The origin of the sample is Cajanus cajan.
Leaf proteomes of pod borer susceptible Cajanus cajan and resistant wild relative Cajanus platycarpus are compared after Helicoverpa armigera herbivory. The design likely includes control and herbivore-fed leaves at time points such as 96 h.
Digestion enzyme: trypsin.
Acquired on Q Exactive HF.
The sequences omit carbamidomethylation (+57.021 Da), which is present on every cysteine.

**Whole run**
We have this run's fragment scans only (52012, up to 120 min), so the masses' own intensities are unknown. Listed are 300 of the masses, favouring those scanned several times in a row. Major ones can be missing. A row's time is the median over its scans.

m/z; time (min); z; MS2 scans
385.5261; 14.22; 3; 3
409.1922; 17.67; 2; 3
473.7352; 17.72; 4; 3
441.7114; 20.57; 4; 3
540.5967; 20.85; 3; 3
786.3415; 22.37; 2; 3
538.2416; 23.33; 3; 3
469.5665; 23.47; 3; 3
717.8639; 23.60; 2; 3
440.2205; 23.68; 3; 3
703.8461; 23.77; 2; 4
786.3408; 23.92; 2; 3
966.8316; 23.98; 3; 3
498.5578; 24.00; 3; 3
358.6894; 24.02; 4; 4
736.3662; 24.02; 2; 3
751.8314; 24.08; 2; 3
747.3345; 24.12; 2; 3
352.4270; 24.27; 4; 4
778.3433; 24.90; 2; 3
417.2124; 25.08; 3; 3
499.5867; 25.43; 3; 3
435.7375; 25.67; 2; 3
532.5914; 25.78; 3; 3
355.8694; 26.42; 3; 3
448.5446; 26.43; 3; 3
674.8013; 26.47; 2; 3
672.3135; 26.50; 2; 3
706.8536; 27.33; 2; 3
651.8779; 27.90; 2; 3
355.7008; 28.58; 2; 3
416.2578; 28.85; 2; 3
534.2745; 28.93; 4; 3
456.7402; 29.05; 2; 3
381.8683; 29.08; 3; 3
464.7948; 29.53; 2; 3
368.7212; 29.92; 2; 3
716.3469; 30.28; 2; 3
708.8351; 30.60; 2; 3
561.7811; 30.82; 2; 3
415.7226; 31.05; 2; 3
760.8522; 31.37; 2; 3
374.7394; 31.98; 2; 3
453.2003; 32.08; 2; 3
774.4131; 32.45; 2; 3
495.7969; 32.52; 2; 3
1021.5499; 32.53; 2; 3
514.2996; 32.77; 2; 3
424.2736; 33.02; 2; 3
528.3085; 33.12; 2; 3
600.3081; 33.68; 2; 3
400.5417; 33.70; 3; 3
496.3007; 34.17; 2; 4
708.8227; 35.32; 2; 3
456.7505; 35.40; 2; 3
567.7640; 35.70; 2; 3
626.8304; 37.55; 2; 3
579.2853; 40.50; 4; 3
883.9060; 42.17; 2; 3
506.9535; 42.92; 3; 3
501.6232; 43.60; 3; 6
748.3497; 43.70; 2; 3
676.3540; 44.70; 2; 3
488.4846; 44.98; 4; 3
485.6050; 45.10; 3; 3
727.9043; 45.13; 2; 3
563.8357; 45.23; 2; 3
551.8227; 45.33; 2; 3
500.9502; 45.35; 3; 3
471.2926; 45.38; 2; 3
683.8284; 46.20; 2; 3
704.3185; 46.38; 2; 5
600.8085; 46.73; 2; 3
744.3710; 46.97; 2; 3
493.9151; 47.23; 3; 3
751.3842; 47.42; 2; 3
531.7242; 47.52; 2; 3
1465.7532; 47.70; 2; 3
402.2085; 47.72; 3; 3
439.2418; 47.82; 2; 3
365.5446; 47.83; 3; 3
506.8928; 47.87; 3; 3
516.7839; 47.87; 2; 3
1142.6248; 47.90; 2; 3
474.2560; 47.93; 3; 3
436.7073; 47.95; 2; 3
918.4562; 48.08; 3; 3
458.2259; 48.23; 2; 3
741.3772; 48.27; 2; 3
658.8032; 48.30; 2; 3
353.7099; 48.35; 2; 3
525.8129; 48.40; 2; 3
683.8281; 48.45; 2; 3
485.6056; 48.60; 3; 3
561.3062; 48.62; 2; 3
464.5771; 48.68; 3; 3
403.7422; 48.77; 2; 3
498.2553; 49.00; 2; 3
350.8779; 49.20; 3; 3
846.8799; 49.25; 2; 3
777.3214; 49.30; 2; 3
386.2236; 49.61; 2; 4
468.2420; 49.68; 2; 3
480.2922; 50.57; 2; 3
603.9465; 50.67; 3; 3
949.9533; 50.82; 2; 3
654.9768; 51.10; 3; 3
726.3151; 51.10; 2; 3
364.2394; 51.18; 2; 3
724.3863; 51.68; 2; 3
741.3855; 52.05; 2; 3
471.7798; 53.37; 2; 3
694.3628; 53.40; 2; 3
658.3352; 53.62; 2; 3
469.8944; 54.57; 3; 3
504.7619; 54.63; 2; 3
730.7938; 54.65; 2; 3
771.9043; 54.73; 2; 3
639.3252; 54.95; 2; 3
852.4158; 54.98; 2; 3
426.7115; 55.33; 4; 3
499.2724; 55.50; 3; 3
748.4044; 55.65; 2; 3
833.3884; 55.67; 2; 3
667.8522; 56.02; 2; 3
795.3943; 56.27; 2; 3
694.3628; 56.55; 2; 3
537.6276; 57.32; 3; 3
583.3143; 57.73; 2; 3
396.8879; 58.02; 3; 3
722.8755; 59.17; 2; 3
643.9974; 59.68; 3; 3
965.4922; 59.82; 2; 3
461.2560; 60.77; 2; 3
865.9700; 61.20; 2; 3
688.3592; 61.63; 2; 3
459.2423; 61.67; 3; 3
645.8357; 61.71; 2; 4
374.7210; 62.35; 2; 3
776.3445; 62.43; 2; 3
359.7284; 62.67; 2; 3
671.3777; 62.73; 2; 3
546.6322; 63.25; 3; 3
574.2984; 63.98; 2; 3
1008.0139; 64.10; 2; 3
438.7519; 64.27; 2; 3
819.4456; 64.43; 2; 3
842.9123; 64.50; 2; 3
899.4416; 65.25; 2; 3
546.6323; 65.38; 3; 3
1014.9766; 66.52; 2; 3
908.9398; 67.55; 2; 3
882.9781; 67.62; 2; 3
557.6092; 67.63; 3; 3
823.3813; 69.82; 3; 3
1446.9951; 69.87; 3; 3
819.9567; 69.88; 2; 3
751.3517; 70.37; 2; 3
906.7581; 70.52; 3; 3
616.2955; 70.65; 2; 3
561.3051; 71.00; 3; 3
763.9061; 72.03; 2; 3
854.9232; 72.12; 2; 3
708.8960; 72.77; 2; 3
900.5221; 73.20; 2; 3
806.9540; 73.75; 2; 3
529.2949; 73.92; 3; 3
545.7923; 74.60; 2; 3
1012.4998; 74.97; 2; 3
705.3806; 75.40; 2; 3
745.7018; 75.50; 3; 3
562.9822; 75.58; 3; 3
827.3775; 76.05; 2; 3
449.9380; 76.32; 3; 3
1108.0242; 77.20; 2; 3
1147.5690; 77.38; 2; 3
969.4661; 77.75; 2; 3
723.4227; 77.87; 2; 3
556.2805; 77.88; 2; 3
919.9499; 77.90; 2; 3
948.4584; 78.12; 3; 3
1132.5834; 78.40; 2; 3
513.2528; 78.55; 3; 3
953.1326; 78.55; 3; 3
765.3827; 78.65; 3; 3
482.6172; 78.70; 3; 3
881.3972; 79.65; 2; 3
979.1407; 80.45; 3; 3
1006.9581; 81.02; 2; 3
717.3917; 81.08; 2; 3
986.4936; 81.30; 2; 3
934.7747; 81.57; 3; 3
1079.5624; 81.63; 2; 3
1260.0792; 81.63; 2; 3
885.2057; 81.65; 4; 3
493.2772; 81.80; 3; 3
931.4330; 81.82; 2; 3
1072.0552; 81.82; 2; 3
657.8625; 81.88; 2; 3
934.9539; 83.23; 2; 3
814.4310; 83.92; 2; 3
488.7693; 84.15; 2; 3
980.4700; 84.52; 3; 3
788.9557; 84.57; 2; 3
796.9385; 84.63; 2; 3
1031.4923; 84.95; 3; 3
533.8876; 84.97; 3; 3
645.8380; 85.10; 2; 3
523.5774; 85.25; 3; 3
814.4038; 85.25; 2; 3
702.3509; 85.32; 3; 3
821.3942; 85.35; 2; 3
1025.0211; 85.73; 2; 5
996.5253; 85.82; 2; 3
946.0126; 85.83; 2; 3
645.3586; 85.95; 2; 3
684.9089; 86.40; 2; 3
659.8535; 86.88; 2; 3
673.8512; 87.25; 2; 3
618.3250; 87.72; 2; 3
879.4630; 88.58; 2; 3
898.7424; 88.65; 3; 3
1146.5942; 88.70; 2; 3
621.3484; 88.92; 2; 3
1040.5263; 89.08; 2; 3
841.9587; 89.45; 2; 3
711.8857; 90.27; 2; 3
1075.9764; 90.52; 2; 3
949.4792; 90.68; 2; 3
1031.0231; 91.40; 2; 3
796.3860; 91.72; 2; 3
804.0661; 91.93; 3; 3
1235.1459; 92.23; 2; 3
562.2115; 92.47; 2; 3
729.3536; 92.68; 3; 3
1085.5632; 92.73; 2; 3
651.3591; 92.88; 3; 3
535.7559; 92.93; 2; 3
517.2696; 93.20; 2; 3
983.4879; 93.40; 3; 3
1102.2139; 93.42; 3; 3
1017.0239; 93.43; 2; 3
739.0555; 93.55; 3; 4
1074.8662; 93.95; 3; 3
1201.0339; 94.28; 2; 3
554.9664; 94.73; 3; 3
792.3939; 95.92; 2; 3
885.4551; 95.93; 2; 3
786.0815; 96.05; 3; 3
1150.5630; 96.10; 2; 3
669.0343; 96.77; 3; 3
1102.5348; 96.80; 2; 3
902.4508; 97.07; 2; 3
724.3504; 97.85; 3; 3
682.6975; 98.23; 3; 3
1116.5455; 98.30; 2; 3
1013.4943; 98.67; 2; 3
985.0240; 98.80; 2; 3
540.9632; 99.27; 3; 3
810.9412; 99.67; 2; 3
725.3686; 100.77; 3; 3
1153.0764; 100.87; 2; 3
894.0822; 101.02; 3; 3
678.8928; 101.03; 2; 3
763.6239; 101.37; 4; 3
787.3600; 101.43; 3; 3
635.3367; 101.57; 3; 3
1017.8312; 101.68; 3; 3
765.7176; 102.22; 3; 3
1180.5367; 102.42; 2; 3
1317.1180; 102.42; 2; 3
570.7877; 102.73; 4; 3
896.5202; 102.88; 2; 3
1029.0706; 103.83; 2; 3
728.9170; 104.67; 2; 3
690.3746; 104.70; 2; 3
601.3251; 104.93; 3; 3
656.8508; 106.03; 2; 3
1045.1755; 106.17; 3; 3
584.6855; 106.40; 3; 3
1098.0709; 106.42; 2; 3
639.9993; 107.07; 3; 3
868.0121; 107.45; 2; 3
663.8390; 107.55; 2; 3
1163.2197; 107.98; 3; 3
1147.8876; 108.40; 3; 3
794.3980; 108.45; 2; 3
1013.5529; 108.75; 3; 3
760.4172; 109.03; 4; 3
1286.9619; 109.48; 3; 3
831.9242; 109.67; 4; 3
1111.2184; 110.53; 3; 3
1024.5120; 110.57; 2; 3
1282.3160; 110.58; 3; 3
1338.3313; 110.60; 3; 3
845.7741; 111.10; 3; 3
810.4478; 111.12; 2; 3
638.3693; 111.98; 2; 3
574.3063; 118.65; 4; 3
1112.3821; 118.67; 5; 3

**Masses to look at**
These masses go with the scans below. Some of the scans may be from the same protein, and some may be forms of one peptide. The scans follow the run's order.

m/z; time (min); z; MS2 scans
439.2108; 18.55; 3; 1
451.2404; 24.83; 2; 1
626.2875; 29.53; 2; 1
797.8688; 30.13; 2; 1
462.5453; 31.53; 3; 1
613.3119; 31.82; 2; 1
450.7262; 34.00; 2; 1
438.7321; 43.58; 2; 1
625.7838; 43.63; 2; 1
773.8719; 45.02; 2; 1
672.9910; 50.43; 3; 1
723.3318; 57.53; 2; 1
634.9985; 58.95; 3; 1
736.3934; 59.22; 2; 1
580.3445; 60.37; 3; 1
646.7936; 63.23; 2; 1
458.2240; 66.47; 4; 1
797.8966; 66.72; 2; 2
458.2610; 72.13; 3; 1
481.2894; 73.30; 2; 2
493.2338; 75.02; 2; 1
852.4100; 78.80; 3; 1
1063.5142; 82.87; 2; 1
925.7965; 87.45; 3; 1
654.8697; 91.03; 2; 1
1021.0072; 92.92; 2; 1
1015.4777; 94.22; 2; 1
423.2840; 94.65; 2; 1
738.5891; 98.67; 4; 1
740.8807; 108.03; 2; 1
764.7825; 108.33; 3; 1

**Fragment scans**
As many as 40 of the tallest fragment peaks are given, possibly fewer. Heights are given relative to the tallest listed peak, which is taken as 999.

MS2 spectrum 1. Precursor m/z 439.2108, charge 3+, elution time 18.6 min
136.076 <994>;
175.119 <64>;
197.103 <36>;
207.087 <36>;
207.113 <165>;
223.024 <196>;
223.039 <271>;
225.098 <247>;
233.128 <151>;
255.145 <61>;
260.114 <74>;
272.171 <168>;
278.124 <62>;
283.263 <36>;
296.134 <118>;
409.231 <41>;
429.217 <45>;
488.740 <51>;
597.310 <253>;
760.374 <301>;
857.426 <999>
Assignments: immonium Y (136.076) | y1 (175.119) | internal SH-CO (197.103) | internal SH-H2O (207.087) | a2 (207.113) | internal SH (225.098) | y2-NH3 (255.145) | y2 (272.171) | internal ASH-H2O (278.124) | internal ASH (296.134) | y3 (409.231) | y7(2+) (429.217) | y8-H2O(2+) (488.740) | y5 (597.310) | y6 (760.374) | y7 (857.426)
Assignment: YASHPYSTHPR - 99%
Source protein: Nuclear pore complex protein Nup155 family (KK1_016018, A0A151T3B0)

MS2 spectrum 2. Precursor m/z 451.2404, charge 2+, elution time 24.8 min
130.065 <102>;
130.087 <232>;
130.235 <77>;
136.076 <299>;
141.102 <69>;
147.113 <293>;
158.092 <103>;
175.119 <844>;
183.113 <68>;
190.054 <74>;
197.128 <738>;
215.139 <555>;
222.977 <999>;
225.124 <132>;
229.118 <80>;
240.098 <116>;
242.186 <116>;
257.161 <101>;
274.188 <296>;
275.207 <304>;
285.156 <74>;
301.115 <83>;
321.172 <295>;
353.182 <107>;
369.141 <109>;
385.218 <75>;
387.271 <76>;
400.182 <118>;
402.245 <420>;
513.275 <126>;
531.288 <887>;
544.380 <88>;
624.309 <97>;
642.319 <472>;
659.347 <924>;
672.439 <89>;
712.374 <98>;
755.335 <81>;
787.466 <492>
Assignments: y1-NH3 (158.092) | y1 (175.119) | a2 (215.139) | b2-H2O (225.124) | y2-NH3 (257.161) | y2 (274.188) | y5-H2O(2+) (321.172) | b3-H2O (353.182) | y3-NH3 (385.218) | y3 (402.245) | y4-H2O (513.275) | y4 (531.288) | y5-NH3 (642.319) | y5 (659.347)
Assignment: ELQEQVR - 95%
Source protein: Uncharacterized protein ycf37 (KK1_007428, A0A151U644)

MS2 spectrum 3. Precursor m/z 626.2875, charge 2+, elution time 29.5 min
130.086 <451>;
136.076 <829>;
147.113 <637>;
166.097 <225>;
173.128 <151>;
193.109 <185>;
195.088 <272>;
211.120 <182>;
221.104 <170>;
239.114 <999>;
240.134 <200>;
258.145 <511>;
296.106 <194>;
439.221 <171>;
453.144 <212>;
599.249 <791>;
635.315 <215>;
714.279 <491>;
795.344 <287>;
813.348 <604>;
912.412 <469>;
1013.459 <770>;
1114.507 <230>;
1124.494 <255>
Assignments: y1-NH3 (130.086) | immonium Y (136.076) | y1 (147.113) | a2 (211.120) | b2-H2O (221.104) | b2 (239.114) | y2-H2O (258.145) | y3 (439.221) | internal CYE (453.144) | y4 (599.249) | b6-H2O (635.315) | y5 (714.279) | b7-H2O (795.344) | b7 (813.348) | y7 (912.412) | y8 (1013.459) | y9 (1114.507)
Assignment: HTTVVDCYEK - 99%
Source protein: Dolichyl-diphosphooligosaccharide--protein glycosyltransferase subunit 1 (KK1_019495, A0A151TCU4)

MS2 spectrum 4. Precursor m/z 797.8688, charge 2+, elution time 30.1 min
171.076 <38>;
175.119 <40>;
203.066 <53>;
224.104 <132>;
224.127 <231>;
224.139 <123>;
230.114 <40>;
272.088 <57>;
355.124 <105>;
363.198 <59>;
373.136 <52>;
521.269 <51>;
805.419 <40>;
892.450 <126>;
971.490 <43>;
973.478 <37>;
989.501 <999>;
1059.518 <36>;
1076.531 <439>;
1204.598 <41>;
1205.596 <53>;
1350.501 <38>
Assignments: y1 (175.119) | b2 (203.066) | internal TQ (230.114) | b3-H2O (272.088) | y3 (363.198) | b4-H2O (373.136) | y5 (521.269) | y8 (805.419) | y9 (892.450) | y10-H2O (971.490) | y10 (989.501) | y11-NH3 (1059.518) | y11 (1076.531) | y12 (1204.598) | y12 isotope (1205.596)
Assignment: DSSTQSPSGNLGTSTR - 99%
Source protein: Nuclear pore complex protein Nup155 family (KK1_016018, A0A151T3B0)

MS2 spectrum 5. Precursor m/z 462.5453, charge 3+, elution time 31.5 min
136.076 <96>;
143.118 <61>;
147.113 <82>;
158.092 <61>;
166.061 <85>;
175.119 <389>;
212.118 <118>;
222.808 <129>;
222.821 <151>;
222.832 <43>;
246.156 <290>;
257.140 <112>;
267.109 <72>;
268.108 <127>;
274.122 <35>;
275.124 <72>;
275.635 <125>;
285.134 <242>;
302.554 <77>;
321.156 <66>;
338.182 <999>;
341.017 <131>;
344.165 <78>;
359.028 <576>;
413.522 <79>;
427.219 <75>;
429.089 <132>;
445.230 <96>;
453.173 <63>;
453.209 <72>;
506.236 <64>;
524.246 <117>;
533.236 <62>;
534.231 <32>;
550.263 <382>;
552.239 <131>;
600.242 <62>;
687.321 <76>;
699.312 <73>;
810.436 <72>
Assignments: immonium Y (136.076) | y1-NH3 (158.092) | y1 (175.119) | a2 (257.140) | internal HE (267.109) | y4(2+) (275.635) | b2 (285.134) | y2-NH3 (321.156) | y2 (338.182) | y5(2+) (344.165) | y10(3+) (413.522) | internal HEEG (453.173) | y3 (453.209) | y4-NH3 (533.236) | y4 (550.263) | b5 (600.242) | y5 (687.321) | b6 (699.312)
Assignment: FHEEGVHPDYR - 99%
Source protein: Protein transport protein SEC24 (KK1_022365, A0A151TNT2)

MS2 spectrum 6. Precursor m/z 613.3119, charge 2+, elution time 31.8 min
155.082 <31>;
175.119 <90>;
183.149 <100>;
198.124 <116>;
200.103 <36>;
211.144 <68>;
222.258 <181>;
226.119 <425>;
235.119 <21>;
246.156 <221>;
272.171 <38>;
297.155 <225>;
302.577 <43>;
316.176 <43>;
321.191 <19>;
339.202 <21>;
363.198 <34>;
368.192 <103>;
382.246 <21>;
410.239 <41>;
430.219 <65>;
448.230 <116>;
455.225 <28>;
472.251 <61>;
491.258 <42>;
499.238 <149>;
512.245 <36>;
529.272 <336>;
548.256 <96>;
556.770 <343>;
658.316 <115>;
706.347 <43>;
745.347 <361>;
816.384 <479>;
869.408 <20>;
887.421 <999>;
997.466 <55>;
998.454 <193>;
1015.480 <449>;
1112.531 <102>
Assignments: internal GP (155.082) | y1 (175.119) | a2 (183.149) | internal PQ-CO (198.124) | internal QA (200.103) | b2 (211.144) | internal PQ (226.119) | y2 (246.156) | internal PQA (297.155) | b3-H2O (321.191) | b3 (339.202) | internal PQAA (368.192) | a4 (382.246) | b4 (410.239) | y4-NH3 (455.225) | y4 (472.251) | y10-H2O(2+) (499.238) | y5-NH3 (512.245) | y5 (529.272) | y11-NH3(2+) (548.256) | y11(2+) (556.770) | y6 (658.316) | y7 (745.347) | y8 (816.384) | y9-H2O (869.408) | y9 (887.421) | y10-H2O (997.466) | y10-NH3 (998.454) | y10 (1015.480) | y11 (1112.531)
Assignment: IPQAASEGPEAR - 99%
Source protein: Rieske domain-containing protein (KK1_022243, A0A151TNL8)

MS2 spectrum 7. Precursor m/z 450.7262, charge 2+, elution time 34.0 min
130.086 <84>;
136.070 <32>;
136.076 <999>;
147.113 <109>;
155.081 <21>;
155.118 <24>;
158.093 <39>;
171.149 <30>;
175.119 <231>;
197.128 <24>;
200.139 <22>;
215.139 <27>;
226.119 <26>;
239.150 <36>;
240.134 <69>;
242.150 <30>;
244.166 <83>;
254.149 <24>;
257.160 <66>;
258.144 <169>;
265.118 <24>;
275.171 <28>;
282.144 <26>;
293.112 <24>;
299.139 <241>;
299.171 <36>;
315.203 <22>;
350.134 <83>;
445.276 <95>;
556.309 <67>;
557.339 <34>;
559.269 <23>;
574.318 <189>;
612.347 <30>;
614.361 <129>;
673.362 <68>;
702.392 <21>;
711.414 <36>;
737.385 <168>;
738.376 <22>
Assignments: y1-NH3 (130.086) | immonium Y (136.076) | y1 (147.113) | internal LQ (242.150) | y2-H2O (257.160) | y2-NH3 (258.144) | internal YE-CO (265.118) | y2 (275.171) | internal YE (293.112) | a2 (299.139) | internal GLQ (299.171) | internal YEG (350.134) | y4 (445.276) | y5-H2O (556.309) | y5 (574.318) | y6 (737.385)
Assignment: YYEGLQK - 99%
Source protein: NMDA receptor-regulated protein 1 (KK1_042257, A0A151R224)

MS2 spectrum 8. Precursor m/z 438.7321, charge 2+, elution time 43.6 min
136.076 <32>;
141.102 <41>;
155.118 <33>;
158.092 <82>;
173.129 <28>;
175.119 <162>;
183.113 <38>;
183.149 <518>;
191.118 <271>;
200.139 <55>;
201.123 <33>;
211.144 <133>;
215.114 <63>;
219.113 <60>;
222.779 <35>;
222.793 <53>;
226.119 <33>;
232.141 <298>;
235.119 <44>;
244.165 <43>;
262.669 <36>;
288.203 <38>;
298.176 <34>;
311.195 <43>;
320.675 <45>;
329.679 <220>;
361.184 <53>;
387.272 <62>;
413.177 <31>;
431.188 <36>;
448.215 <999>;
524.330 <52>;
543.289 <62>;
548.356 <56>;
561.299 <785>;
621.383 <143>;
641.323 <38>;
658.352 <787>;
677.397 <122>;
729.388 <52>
Assignments: y1-NH3 (158.092) | internal LS-CO (173.129) | y1 (175.119) | internal LS-H2O (183.113) | internal PL-CO (183.149) | a2 (191.118) | internal LS (201.123) | internal PL (211.144) | y2-NH3 (215.114) | b2 (219.113) | y2 (232.141) | internal PLS (298.176) | y6-H2O(2+) (320.675) | y6(2+) (329.679) | y3 (361.184) | y4-NH3 (431.188) | y4 (448.215) | y5-H2O (543.289) | y5 (561.299) | y6-NH3 (641.323) | y6 (658.352) | y7 (729.388)
Assignment: FAPLSEGR - 99%
Source protein: Rieske domain-containing protein (KK1_022243, A0A151TNL8)

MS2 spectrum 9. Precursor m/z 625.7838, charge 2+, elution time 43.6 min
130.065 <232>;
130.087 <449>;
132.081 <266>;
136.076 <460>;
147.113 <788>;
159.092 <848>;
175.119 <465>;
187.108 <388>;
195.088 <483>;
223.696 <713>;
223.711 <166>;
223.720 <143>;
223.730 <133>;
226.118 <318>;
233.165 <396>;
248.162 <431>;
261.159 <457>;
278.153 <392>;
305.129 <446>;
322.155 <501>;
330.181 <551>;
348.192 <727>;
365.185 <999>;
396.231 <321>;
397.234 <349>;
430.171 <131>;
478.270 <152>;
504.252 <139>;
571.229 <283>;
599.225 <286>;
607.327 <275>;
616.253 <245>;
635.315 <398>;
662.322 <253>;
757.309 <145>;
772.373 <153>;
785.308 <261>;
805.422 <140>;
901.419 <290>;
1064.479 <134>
Assignments: y1-NH3 (130.087) | immonium Y (136.076) | y1 (147.113) | immonium W (159.092) | y2 (261.159) | a2 (322.155) | y3-H2O (330.181) | y3 (348.192) | internal YEH (430.171) | b4 (616.253) | y5 (635.315) | y6 (772.373) | y7 (901.419) | y8 (1064.479)
Assignment: WYEHWTSNK - 99%
Source protein: Rieske domain-containing protein (KK1_022243, A0A151TNL8)

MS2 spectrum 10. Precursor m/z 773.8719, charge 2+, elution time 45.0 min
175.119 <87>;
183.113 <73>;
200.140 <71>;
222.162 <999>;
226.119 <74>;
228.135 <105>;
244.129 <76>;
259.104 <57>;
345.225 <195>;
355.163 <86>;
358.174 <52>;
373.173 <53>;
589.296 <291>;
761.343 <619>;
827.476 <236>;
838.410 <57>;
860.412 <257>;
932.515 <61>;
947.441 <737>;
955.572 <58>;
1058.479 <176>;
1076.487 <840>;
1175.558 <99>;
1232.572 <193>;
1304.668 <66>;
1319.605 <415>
Assignments: y1 (175.119) | a2 (200.140) | internal SGV-H2O (226.119) | b2 (228.135) | internal SGV (244.129) | internal NSG (259.104) | y3 (345.225) | b4-NH3 (355.163) | internal NSGV (358.174) | internal SGVE (373.173) | y5 (589.296) | y7 (761.343) | y8 (860.412) | y9 (947.441) | y10-H2O (1058.479) | y10 (1076.487) | y11 (1175.558) | y12 (1232.572) | y13 (1319.605)
Assignment: LNSGVESVGDEDVAR - 99%
Source protein: Nuclear pore complex protein Nup155 family (KK1_016018, A0A151T3B0)

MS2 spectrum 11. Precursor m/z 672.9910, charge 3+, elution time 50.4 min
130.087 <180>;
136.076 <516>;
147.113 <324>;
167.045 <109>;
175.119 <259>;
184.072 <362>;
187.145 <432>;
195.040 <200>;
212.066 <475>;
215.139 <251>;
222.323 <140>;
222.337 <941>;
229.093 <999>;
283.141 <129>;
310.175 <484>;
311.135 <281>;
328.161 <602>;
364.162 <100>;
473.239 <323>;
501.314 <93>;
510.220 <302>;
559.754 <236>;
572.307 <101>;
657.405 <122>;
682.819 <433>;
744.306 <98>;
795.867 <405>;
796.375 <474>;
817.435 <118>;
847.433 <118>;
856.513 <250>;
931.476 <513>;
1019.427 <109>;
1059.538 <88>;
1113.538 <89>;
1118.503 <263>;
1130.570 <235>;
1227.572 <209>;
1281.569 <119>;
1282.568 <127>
Assignments: y1-NH3 (130.087) | immonium Y (136.076) | y1 (147.113) | b2-NH3 (212.066) | b2 (229.093) | y2 (310.175) | b3-NH3 (311.135) | b3 (328.161) | internal PEH (364.162) | y3 (473.239) | y4 (572.307) | y10(2+) (682.819) | internal PEHNEH (744.306) | y12(2+) (795.867) | y12(2+) isotope (796.375) | y6 (847.433) | y8 (1113.538) | y9 (1227.572)
Assignment: NNVVPEHNEHFQVYYK - 99%
Source protein: Dolichyl-diphosphooligosaccharide--protein glycosyltransferase subunit 1 (KK1_019495, A0A151TCU4)
Probably mixed in: TLAQNCGVNVIR, 2+, precursor 672.86. Ions: y1 (175.119) | b2 (215.139) | y4 (501.314) | y6 (657.405) | y7 (817.435) | y8 (931.476) | y9 (1059.538) | y10 (1130.570)

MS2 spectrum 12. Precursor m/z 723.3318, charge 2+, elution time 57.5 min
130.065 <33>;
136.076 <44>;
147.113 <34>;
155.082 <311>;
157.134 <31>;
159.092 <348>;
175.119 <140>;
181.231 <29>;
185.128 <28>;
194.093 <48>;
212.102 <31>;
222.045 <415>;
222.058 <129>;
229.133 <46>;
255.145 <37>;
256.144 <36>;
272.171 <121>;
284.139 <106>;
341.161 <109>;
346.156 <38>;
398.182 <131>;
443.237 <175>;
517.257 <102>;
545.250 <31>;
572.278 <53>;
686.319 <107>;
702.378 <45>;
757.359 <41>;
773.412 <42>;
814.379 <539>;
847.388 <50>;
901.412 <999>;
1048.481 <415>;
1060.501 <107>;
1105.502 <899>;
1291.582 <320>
Assignments: b2 (155.082) | immonium W (159.092) | y1 (175.119) | internal NP (212.102) | y2-NH3 (255.145) | internal PW-CO (256.144) | y2 (272.171) | internal PW (284.139) | b3 (341.161) | b4 (398.182) | y4 (443.237) | a5 (517.257) | b5 (545.250) | y5 (572.278) | y6 (686.319) | y7 (757.359) | y8 (814.379) | y9 (901.412) | y10 (1048.481) | y11 (1105.502) | y12 (1291.582)
Assignment: GPWGFSGANEGNPR - 99%
Source protein: Rieske domain-containing protein (KK1_022243, A0A151TNL8)

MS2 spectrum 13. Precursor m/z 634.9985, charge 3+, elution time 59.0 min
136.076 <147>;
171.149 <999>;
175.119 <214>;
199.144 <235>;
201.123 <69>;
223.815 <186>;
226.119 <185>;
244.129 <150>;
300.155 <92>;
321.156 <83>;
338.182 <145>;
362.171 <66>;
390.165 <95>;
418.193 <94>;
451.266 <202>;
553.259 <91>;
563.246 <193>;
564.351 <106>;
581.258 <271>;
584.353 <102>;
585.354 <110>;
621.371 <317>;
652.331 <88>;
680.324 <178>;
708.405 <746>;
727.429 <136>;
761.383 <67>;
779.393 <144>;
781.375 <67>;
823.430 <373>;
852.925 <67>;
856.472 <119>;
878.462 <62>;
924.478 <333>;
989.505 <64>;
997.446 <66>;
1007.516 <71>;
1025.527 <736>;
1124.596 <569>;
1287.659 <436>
Assignments: no ion series assigned
Assignment: unidentified

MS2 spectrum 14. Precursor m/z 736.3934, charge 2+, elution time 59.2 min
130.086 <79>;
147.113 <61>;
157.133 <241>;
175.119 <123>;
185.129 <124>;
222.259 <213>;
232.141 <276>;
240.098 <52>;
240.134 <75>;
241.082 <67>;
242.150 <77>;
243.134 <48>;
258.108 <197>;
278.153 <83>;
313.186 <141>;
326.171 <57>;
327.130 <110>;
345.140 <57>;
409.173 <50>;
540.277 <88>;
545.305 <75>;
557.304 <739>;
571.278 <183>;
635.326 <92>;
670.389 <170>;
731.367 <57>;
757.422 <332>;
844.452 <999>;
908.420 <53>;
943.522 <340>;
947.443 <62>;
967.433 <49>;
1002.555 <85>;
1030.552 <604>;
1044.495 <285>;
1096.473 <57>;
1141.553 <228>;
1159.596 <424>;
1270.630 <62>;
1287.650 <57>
Assignments: a2 (157.133) | y1 (175.119) | b2 (185.129) | y2 (232.141) | internal QE-H2O (240.098) | internal LQ (242.150) | internal QE (258.108) | b3 (313.186) | internal PVE (326.171) | internal QES-H2O (327.130) | internal QES (345.140) | y5-NH3 (540.277) | y5 (557.304) | y12-H2O(2+) (635.326) | y6 (670.389) | y7 (757.422) | y8 (844.452) | y9 (943.522) | y10 (1030.552) | y11 (1159.596) | y12-NH3 (1270.630) | y12 (1287.650)
Assignment: ALQESVSSLPVEGR - 99%
Source protein: Nuclear pore complex protein Nup155 family (KK1_016018, A0A151T3B0)

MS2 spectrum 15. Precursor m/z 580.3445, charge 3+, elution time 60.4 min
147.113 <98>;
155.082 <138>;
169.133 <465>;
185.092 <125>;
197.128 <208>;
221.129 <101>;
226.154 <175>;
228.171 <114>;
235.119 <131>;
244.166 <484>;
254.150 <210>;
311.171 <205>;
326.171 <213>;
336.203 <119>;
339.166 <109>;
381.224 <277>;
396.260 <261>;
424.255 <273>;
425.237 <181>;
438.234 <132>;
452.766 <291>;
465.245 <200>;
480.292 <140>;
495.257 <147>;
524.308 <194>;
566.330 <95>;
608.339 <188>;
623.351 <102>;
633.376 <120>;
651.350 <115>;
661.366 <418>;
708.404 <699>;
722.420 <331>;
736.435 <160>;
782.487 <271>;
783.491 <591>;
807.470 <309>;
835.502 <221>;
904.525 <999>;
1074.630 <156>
Assignments: y1 (147.113) | internal PG (155.082) | internal PV-CO (169.133) | internal PS (185.092) | internal PV (197.128) | y2-H2O (226.154) | b2 (228.171) | internal HP (235.119) | y2 (244.166) | internal PGV (254.150) | internal PGVG (311.171) | internal PVE (326.171) | internal VVH (336.203) | internal PSPG (339.166) | y3 (381.224) | internal PGVGL (424.255) | internal PVEV (425.237) | internal PSPGV (438.234) | y8(2+) (452.766) | internal EVVH (465.245) | y4 (480.292) | internal PSPGVG (495.257) | internal PVEVV (524.308) | b6 (566.330) | internal PVEVVH (661.366) | y6 (708.404) | b8 (722.420) | y7 (807.470) | b9 (835.502) | y8 (904.525) | y10 (1074.630)
Assignment: VKPSPGVGLPVEVVHPK - 99%
Source protein: Dolichyl-diphosphooligosaccharide--protein glycosyltransferase subunit 1 (KK1_019495, A0A151TCU4)

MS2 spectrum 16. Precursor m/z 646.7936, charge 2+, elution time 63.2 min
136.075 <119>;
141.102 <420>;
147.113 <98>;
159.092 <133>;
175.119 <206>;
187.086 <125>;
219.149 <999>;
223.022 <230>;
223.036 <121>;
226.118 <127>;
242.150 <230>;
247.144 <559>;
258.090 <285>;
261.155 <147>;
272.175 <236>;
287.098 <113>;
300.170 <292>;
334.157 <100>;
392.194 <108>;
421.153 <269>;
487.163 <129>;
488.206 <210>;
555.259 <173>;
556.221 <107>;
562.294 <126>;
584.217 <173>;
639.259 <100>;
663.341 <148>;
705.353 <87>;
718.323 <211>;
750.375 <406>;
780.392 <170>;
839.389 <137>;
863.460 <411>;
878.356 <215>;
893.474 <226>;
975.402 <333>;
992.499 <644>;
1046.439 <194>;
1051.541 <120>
Assignments: immonium Y (136.075) | y1 (147.113) | a2 (219.149) | b2 (247.144) | y2 (261.155) | b3-H2O (300.170) | y3 (392.194) | internal PCY (421.153) | internal CYY (487.163) | y7(2+) (488.206) | y4 (555.259) | internal PCYY (584.217) | y5 (718.323) | y6 (878.356) | y7 (975.402) | y8 (1046.439)
Assignment: FVAPCYYMNK - 99%
Source protein: Rieske domain-containing protein (KK1_022243, A0A151TNL8)

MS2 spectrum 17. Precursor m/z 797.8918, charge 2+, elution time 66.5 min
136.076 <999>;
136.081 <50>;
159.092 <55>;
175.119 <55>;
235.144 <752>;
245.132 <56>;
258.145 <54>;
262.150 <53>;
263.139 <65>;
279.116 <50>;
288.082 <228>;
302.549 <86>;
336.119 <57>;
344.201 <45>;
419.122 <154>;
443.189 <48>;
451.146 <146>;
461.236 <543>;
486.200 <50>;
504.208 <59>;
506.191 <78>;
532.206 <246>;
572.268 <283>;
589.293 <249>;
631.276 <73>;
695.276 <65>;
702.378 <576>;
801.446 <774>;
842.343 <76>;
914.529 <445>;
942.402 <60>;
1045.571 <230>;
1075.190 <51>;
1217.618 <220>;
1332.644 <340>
Assignments: immonium Y (136.076) | a2 (235.144) | internal MI (245.132) | y2-H2O (258.145) | b2 (263.139) | internal DGD (288.082) | internal YDG (336.119) | internal MIV (344.201) | internal DGDM (419.122) | internal QGQE (443.189) | internal YDGD (451.146) | y4 (461.236) | b5-H2O (532.206) | y5-NH3 (572.268) | y5 (589.293) | y6 (702.378) | y7 (801.446) | y8 (914.529) | y9 (1045.571) | y11 (1217.618) | y12 (1332.644)
Assignment: VYDGDMIVLQGQEK - 99%
Source protein: Rieske domain-containing protein (KK1_022243, A0A151TNL8)

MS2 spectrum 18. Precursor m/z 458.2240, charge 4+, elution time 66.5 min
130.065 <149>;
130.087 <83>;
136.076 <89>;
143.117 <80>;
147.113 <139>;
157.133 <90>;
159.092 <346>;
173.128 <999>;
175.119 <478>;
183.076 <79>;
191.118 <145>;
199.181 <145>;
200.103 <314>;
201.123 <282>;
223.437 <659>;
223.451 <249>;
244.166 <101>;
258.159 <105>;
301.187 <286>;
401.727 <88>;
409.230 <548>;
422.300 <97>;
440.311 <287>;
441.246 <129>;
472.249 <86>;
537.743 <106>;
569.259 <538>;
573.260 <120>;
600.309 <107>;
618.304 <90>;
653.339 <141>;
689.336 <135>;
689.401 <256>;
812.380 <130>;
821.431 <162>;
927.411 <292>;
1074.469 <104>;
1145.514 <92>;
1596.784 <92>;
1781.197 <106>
Assignments: immonium W (159.092) | a2 (173.128) | y1 (175.119) | internal AQ (200.103) | b2 (201.123) | a3 (244.166) | y3 (409.230) | y8(2+) (537.743) | y4 (569.259) | y9(2+) (573.260) | y6 (812.380) | y7 (927.411) | y8 (1074.469) | y9 (1145.514)
Assignment: SIAQWVAFDDKCPHR - 99%
Source protein: Rieske domain-containing protein (KK1_022243, A0A151TNL8)

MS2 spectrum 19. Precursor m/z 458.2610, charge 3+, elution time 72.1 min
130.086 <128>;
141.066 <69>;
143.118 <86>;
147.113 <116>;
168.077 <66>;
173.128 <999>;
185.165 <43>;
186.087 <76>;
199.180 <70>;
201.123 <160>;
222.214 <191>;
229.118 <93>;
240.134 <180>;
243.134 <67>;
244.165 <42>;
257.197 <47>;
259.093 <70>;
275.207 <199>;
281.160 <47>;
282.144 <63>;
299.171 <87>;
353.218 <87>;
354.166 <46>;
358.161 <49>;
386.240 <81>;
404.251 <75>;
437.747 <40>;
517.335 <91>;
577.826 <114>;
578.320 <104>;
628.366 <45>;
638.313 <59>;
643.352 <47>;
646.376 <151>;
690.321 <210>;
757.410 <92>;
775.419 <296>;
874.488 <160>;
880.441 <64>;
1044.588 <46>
Assignments: y1-NH3 (130.086) | y1 (147.113) | b2-H2O (240.134) | b3-H2O (353.218) | y7(2+) (437.747) | y4 (517.335) | y7 (874.488)
Assignment: EKIQDELKELK - 70%
Source protein: Pre-rRNA-processing protein TSR1 isogeny (KK1_019430, A0A151TCP1), if the peptide is right

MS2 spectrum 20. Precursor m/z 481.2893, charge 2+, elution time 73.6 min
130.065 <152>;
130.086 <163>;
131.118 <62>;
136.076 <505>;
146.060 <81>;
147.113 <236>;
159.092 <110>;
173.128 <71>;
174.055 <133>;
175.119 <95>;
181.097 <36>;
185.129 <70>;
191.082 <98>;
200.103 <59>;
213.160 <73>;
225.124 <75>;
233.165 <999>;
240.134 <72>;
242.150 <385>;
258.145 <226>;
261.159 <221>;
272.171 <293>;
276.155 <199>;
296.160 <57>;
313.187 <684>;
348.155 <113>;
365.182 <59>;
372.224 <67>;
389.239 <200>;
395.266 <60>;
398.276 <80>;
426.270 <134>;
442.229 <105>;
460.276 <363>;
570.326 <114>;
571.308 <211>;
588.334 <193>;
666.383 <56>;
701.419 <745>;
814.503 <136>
Assignments: y1-NH3 (130.086) | y1 (147.113) | internal AI (185.129) | internal QA (200.103) | a2 (233.165) | internal LQ (242.150) | y2-H2O (258.145) | b2 (261.159) | y2 (276.155) | internal LQA (313.187) | y3 (389.239) | internal LLQA (426.270) | internal QAIE (442.229) | y4 (460.276) | y5-H2O (570.326) | y5-NH3 (571.308) | y5 (588.334) | y6 (701.419) | y7 (814.503)
Assignment: FLLQAIEK - 99%
Source protein: Uncharacterized protein ycf37 (KK1_007428, A0A151U644)

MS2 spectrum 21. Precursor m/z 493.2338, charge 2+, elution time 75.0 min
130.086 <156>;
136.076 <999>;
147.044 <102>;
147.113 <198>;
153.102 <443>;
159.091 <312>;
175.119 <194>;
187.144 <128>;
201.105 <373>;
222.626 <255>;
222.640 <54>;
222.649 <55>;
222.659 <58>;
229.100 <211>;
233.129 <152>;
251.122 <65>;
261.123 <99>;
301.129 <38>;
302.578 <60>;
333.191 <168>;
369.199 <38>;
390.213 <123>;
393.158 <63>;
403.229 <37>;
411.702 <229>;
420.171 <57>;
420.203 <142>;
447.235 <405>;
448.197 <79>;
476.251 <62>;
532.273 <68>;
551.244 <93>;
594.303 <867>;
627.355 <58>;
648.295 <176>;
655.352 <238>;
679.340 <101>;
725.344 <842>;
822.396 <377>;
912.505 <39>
Assignments: y1-NH3 (130.086) | immonium Y (136.076) | y1 (147.113) | immonium W (159.091) | internal PM-CO (201.105) | internal PM (229.100) | a2 (233.129) | b2 (261.123) | internal GGW (301.129) | y2 (333.191) | y3 (390.213) | internal MFGG (393.158) | y7(2+) (411.702) | y4 (447.235) | internal FGGW (448.197) | y5 (594.303) | y6 (725.344) | y7 (822.396)
Assignment: YPMFGGWK - 99%
Source protein: Dolichyl-diphosphooligosaccharide--protein glycosyltransferase subunit 1 (KK1_019495, A0A151TCU4)

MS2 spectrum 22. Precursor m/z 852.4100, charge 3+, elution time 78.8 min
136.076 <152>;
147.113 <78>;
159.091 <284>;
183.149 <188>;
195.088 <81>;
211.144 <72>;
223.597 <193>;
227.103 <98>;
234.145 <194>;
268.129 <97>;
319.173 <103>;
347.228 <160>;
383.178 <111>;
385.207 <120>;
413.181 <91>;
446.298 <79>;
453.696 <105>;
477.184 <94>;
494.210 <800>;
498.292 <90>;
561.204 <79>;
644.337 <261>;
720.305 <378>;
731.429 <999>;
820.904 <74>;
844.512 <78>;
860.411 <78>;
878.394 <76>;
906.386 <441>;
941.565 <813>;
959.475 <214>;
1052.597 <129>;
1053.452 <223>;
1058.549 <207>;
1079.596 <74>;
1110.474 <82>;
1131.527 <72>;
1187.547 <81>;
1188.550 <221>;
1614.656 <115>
Assignments: y1 (147.113) | immonium W (159.091) | internal PL-CO (183.149) | b2 (195.088) | internal PL (211.144) | internal PE (227.103) | y2 (234.145) | y3 (347.228) | internal PSTV (385.207) | internal PEW (413.181) | y4 (446.298) | b8(2+) (453.696) | b5-NH3 (477.184) | b5 (494.210) | internal PSTVL (498.292) | b7 (720.305) | y7 (731.429) | y8 (844.512) | a8 (878.394) | b8 (906.386) | y9 (941.565) | y10-NH3 (1052.597) | b9 (1053.452) | b10 (1110.474) | b15 (1614.656)
Assignment: HGNGQPEWFGSSSDQPLPSTVLSK - 99%
Source protein: Rieske domain-containing protein (KK1_022243, A0A151TNL8)

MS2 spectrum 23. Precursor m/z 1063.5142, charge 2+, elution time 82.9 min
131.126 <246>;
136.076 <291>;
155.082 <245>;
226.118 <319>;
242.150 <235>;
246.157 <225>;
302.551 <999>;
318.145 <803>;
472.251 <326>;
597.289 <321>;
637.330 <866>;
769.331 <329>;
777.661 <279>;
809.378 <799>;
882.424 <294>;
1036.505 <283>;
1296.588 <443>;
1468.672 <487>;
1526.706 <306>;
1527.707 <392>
Assignments: immonium Y (136.076) | b2 (242.150) | internal PGY (318.145) | y5 (597.289) | y7 (769.331) | y8 (882.424) | y11 (1296.588) | y13 (1468.672)
Assignment: LQPGYVTAWNNLGDAYESK - 90%
Source protein: Uncharacterized protein ycf37 (KK1_007428, A0A151U644)

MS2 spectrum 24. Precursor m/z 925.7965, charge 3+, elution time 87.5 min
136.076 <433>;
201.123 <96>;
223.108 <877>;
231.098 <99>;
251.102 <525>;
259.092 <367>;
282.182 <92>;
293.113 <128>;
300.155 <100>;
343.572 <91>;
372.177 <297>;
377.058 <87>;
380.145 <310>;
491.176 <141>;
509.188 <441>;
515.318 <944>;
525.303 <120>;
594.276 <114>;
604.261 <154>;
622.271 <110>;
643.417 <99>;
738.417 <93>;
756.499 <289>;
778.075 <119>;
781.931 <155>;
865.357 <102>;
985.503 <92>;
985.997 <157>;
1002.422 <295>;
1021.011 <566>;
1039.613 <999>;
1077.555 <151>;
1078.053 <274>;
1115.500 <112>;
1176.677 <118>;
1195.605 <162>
Assignments: immonium Y (136.076) | y4-NH3(2+) (201.123) | a2 (223.108) | internal EE-CO (231.098) | b2 (251.102) | internal EE (259.092) | internal PAL (282.182) | internal YE (293.113) | internal IAD (300.155) | internal EEL (372.177) | b3 (380.145) | b4-H2O (491.176) | b4 (509.188) | y5 (515.318) | internal PADLK (525.303) | a5 (594.276) | b5-H2O (604.261) | b5 (622.271) | y6 (643.417) | y14(2+) (738.417) | y7 (756.499) | y15(2+) (781.931) | y18(2+) (985.503) | y18(2+) isotope (985.997) | y19(2+) (1021.011) | y10 (1039.613) | y20(2+) (1077.555) | y20(2+) isotope (1078.053) | y11 (1176.677)
Assignment: SYEELIADYESGELHPADLKPALSK - 99%
Source protein: tyrosine--tRNA ligase (KK1_013036, A0A151TI73)

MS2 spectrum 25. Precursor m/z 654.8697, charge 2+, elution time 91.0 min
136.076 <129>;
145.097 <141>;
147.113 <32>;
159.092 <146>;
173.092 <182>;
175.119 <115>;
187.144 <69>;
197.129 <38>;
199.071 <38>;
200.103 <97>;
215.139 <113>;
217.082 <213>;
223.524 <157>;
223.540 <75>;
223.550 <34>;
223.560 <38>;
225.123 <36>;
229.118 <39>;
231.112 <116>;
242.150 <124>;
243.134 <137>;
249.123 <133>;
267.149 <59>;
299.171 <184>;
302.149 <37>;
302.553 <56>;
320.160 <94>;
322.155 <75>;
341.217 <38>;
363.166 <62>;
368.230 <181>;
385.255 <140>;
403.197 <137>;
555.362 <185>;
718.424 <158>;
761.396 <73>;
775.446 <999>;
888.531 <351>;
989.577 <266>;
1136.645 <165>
Assignments: immonium Y (136.076) | a2 (145.097) | b2 (173.092) | y1 (175.119) | internal TI-CO (187.144) | internal TI-H2O (197.129) | internal TI (215.139) | internal FT-H2O (231.112) | internal FT (249.123) | b3-H2O (302.149) | b3 (320.160) | y3-NH3 (368.230) | y3 (385.255) | b4-H2O (403.197) | y5 (555.362) | y6 (718.424) | y7 (775.446) | y8 (888.531) | y9 (989.577) | y10 (1136.645)
Assignment: TAFTIGYGLPLR - 99%
Source protein: Dolichyl-diphosphooligosaccharide--protein glycosyltransferase subunit 1 (KK1_019495, A0A151TCU4)

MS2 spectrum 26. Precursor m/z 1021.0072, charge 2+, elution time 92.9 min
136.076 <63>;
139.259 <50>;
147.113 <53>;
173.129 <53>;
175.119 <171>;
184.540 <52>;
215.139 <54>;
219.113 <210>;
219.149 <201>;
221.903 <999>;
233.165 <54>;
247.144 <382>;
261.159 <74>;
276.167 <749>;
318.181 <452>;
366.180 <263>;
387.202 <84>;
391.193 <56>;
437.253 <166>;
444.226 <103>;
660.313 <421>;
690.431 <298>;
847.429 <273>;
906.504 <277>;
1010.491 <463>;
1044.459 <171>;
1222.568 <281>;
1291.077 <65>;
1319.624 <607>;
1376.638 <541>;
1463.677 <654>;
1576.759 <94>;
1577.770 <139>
Assignments: immonium Y (136.076) | y1 (175.119) | internal FA (219.113) | a2 (219.149) | internal FL-CO (233.165) | b2 (247.144) | internal FL (261.159) | y2 (276.167) | b3 (318.181) | internal FAF (366.180) | y3 (391.193) | y12(2+) (660.313) | y8 (847.429) | y9 (1010.491) | y11 (1222.568) | y12 (1319.624) | y13 (1376.638) | y14 (1463.677) | y15 (1576.759) | y15 isotope (1577.770)
Assignment: VFAFLSGPPDYGTGQLDTR - 99%
Source protein: Protein transport protein SEC24 (KK1_022365, A0A151TNT2)

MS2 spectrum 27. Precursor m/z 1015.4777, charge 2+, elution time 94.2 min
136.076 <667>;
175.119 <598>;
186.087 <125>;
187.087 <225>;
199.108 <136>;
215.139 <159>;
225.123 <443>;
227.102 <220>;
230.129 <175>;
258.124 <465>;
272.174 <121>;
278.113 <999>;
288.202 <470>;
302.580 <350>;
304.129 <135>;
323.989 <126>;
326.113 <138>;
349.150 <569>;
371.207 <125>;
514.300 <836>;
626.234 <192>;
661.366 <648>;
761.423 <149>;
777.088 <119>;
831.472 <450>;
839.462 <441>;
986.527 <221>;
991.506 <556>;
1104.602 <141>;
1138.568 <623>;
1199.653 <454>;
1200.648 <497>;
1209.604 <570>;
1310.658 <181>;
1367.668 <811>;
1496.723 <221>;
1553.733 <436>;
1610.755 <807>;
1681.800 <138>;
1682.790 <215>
Assignments: immonium Y (136.076) | y1 (175.119) | internal NA (186.087) | internal PE-CO (199.108) | internal PE (227.102) | b2 (278.113) | y2 (288.202) | b3 (349.150) | y4 (514.300) | y5 (661.366) | y7 (831.472) | y8 (991.506) | y9 (1138.568) | y10 (1209.604) | y11 (1310.658) | y12 (1367.668) | y13 (1496.723) | y14 (1553.733) | y15 (1610.755) | y16 (1681.800) | y16 isotope (1682.790)
Assignment: YNAAGGEGTAFCGIFPEIR - 99%
Source protein: Nuclear pore complex protein Nup155 family (KK1_016018, A0A151T3B0)

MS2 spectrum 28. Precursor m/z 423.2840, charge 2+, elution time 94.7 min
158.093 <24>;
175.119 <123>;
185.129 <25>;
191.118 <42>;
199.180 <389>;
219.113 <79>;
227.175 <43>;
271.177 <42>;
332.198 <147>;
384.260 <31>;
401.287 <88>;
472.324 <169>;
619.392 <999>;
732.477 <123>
Assignments: y1-NH3 (158.093) | y1 (175.119) | internal AL (185.129) | internal FA-CO (191.118) | a2 (199.180) | internal FA (219.113) | b2 (227.175) | y2-NH3 (271.177) | internal IFA (332.198) | y3-NH3 (384.260) | y3 (401.287) | y4 (472.324) | y5 (619.392) | y6 (732.477)
Assignment: LIFALLR - 98%
Source protein: Protein transport protein SEC24 (KK1_022365, A0A151TNT2)

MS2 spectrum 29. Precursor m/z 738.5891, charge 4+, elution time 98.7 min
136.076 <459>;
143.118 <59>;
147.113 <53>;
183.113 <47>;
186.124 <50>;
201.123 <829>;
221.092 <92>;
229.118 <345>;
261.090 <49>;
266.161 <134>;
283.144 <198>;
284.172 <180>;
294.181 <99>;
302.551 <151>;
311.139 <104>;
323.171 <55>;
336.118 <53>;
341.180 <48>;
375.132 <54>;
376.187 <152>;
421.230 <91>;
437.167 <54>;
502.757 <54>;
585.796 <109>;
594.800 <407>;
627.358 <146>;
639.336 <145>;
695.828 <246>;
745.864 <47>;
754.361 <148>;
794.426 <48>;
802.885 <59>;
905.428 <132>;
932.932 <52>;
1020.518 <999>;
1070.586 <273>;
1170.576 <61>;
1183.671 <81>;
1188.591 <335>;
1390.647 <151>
Assignments: immonium Y (136.076) | y1 (147.113) | a2 (201.123) | internal YG (221.092) | b2 (229.118) | internal ME (261.090) | y2-H2O (266.161) | internal FY-CO (283.144) | y2 (284.172) | internal FY (311.139) | internal GYD (336.118) | internal MEN (375.132) | b3 (376.187) | y3 (421.230) | internal GYDT (437.167) | y8(2+) (502.757) | y10-H2O(2+) (585.796) | y10(2+) (594.800) | y5 (639.336) | y12(2+) (695.828) | y6 (754.361) | y10-H2O (1170.576) | y10 (1188.591) | y12 (1390.647)
Assignment: DLFYGYDTLMENVSDPSHIDFAHHK - 90%
Source protein: Rieske domain-containing protein (KK1_022243, A0A151TNL8)

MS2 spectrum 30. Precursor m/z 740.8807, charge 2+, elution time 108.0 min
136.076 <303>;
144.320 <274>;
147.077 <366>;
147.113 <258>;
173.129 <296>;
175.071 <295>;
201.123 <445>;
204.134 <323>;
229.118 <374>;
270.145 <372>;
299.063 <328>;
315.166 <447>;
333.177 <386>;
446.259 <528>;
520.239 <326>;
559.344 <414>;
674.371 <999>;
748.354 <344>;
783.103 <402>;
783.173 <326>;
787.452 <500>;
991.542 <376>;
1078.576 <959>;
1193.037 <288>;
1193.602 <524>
Assignments: a2 (147.077) | y1 (147.113) | internal SI-CO (173.129) | b2 (175.071) | internal SI (201.123) | y2 (204.134) | internal ID (229.118) | b3-H2O (270.145) | y3-H2O (315.166) | y3 (333.177) | y4 (446.259) | y5 (559.344) | y6 (674.371) | y7 (787.452) | y9 (991.542) | y10 (1078.576) | y11 (1193.602)
Assignment: SSIDSGFLDLLEGK - 99%
Source protein: Nuclear pore complex protein Nup155 family (KK1_016018, A0A151T3B0)

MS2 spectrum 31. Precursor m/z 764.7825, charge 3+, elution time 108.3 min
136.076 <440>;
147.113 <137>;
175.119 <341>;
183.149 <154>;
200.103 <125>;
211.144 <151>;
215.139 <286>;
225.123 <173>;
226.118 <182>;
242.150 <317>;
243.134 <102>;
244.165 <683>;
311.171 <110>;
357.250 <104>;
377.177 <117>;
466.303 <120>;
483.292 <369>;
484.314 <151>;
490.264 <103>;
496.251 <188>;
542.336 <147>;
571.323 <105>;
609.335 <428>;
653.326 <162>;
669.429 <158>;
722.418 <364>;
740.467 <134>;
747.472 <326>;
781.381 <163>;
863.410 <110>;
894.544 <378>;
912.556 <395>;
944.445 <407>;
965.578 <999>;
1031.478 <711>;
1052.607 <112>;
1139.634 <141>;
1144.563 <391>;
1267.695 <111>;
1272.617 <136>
Assignments: y1 (147.113) | internal LP-CO (183.149) | internal QA (200.103) | internal LP (211.144) | a2 (215.139) | b2-H2O (225.123) | internal PQ (226.118) | internal LQ (242.150) | b2 (243.134) | y2 (244.165) | y3 (357.250) | b4-H2O (466.303) | y9(2+) (483.292) | b4 (484.314) | internal PQAAQ (496.251) | internal PLAFL (542.336) | internal PQAAQI (609.335) | y6 (669.429) | y7 (740.467) | b7-H2O (747.472) | b8-H2O (894.544) | b8 (912.556) | y9 (965.578) | y10 (1052.607) | y11 (1139.634) | y12 (1267.695)
Assignment: ELKLPLAFLQSSPQAAQILPK - 99%
Source protein: Dolichyl-diphosphooligosaccharide--protein glycosyltransferase subunit 1 (KK1_019495, A0A151TCU4)

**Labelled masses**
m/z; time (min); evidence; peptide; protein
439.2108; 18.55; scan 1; YASHPYSTHPR; Nuclear pore complex protein Nup155 family (A0A151T3B0)
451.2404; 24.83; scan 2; ELQEQVR; Uncharacterized protein ycf37 (A0A151U644)
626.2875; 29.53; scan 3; HTTVVDCYEK; Dolichyl-diphosphooligosaccharide--protein glycosyltransferase subunit 1 (A0A151TCU4)
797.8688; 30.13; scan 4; DSSTQSPSGNLGTSTR; Nuclear pore complex protein Nup155 family (A0A151T3B0)
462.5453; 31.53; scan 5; FHEEGVHPDYR; Protein transport protein SEC24 (A0A151TNT2)
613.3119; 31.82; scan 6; IPQAASEGPEAR; Rieske domain-containing protein (A0A151TNL8)
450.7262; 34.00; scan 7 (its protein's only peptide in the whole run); YYEGLQK; NMDA receptor-regulated protein 1 (A0A151R224) (rests on one peptide)
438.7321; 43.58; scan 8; FAPLSEGR; Rieske domain-containing protein (A0A151TNL8)
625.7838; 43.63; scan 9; WYEHWTSNK; Rieske domain-containing protein (A0A151TNL8)
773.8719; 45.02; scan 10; LNSGVESVGDEDVAR; Nuclear pore complex protein Nup155 family (A0A151T3B0)
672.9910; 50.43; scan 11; NNVVPEHNEHFQVYYK; Dolichyl-diphosphooligosaccharide--protein glycosyltransferase subunit 1 (A0A151TCU4)
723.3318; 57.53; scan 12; GPWGFSGANEGNPR; Rieske domain-containing protein (A0A151TNL8)
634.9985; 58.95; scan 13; not assigned; -
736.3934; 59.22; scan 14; ALQESVSSLPVEGR; Nuclear pore complex protein Nup155 family (A0A151T3B0)
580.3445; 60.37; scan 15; VKPSPGVGLPVEVVHPK; Dolichyl-diphosphooligosaccharide--protein glycosyltransferase subunit 1 (A0A151TCU4)
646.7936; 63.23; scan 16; FVAPCYYMNK; Rieske domain-containing protein (A0A151TNL8)
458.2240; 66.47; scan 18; SIAQWVAFDDKCPHR; Rieske domain-containing protein (A0A151TNL8)
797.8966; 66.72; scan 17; VYDGDMIVLQGQEK; Rieske domain-containing protein (A0A151TNL8)
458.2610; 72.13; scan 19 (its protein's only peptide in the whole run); EKIQDELKELK (uncertain); Pre-rRNA-processing protein TSR1 isogeny (A0A151TCP1), if the peptide is right (rests on one peptide)
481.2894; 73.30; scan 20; FLLQAIEK; Uncharacterized protein ycf37 (A0A151U644)
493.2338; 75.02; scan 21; YPMFGGWK; Dolichyl-diphosphooligosaccharide--protein glycosyltransferase subunit 1 (A0A151TCU4)
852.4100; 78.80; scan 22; HGNGQPEWFGSSSDQPLPSTVLSK; Rieske domain-containing protein (A0A151TNL8)
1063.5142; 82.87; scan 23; LQPGYVTAWNNLGDAYESK; Uncharacterized protein ycf37 (A0A151U644)
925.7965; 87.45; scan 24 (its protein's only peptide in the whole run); SYEELIADYESGELHPADLKPALSK; tyrosine--tRNA ligase (A0A151TI73) (rests on one peptide)
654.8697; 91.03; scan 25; TAFTIGYGLPLR; Dolichyl-diphosphooligosaccharide--protein glycosyltransferase subunit 1 (A0A151TCU4)
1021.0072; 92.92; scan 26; VFAFLSGPPDYGTGQLDTR; Protein transport protein SEC24 (A0A151TNT2)
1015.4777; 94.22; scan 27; YNAAGGEGTAFCGIFPEIR; Nuclear pore complex protein Nup155 family (A0A151T3B0)
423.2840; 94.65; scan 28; LIFALLR; Protein transport protein SEC24 (A0A151TNT2)
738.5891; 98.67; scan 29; DLFYGYDTLMENVSDPSHIDFAHHK; Rieske domain-containing protein (A0A151TNL8)
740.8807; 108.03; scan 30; SSIDSGFLDLLEGK; Nuclear pore complex protein Nup155 family (A0A151T3B0)
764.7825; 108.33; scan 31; ELKLPLAFLQSSPQAAQILPK; Dolichyl-diphosphooligosaccharide--protein glycosyltransferase subunit 1 (A0A151TCU4)

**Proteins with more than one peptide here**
- Scans 1, 4, 10, 14, 27 and 30: 6 peptides of Nuclear pore complex protein Nup155 family (KK1_016018, A0A151T3B0). These scans cover residues 42-52, 74-92, 450-465, 469-482, 1180-1193 and 1349-1363 of its 1493 residues.
- Scans 2, 20 and 23: 3 peptides of Uncharacterized protein ycf37 (KK1_007428, A0A151U644). These scans cover residues 208-214, 242-249 and 287-305 of its 354 residues.
- Scans 3, 11, 15, 21, 25 and 31: 6 peptides of Dolichyl-diphosphooligosaccharide--protein glycosyltransferase subunit 1 (KK1_019495, A0A151TCU4). These scans cover residues 92-108, 325-344, 417-432, 536-556 and 575-584 of its 619 residues.
- Scans 5, 26 and 28: 3 peptides of Protein transport protein SEC24 (KK1_022365, A0A151TNT2). These scans cover residues 250-268, 551-557 and 563-573 of its 722 residues.
- Scans 6, 8, 9, 12, 16, 17, 18, 22 and 29: 9 peptides of Rieske domain-containing protein (KK1_022243, A0A151TNL8). These scans cover residues 120-142, 167-178, 236-260, 279-292, 297-306, 364-386 and 426-449 of its 535 residues.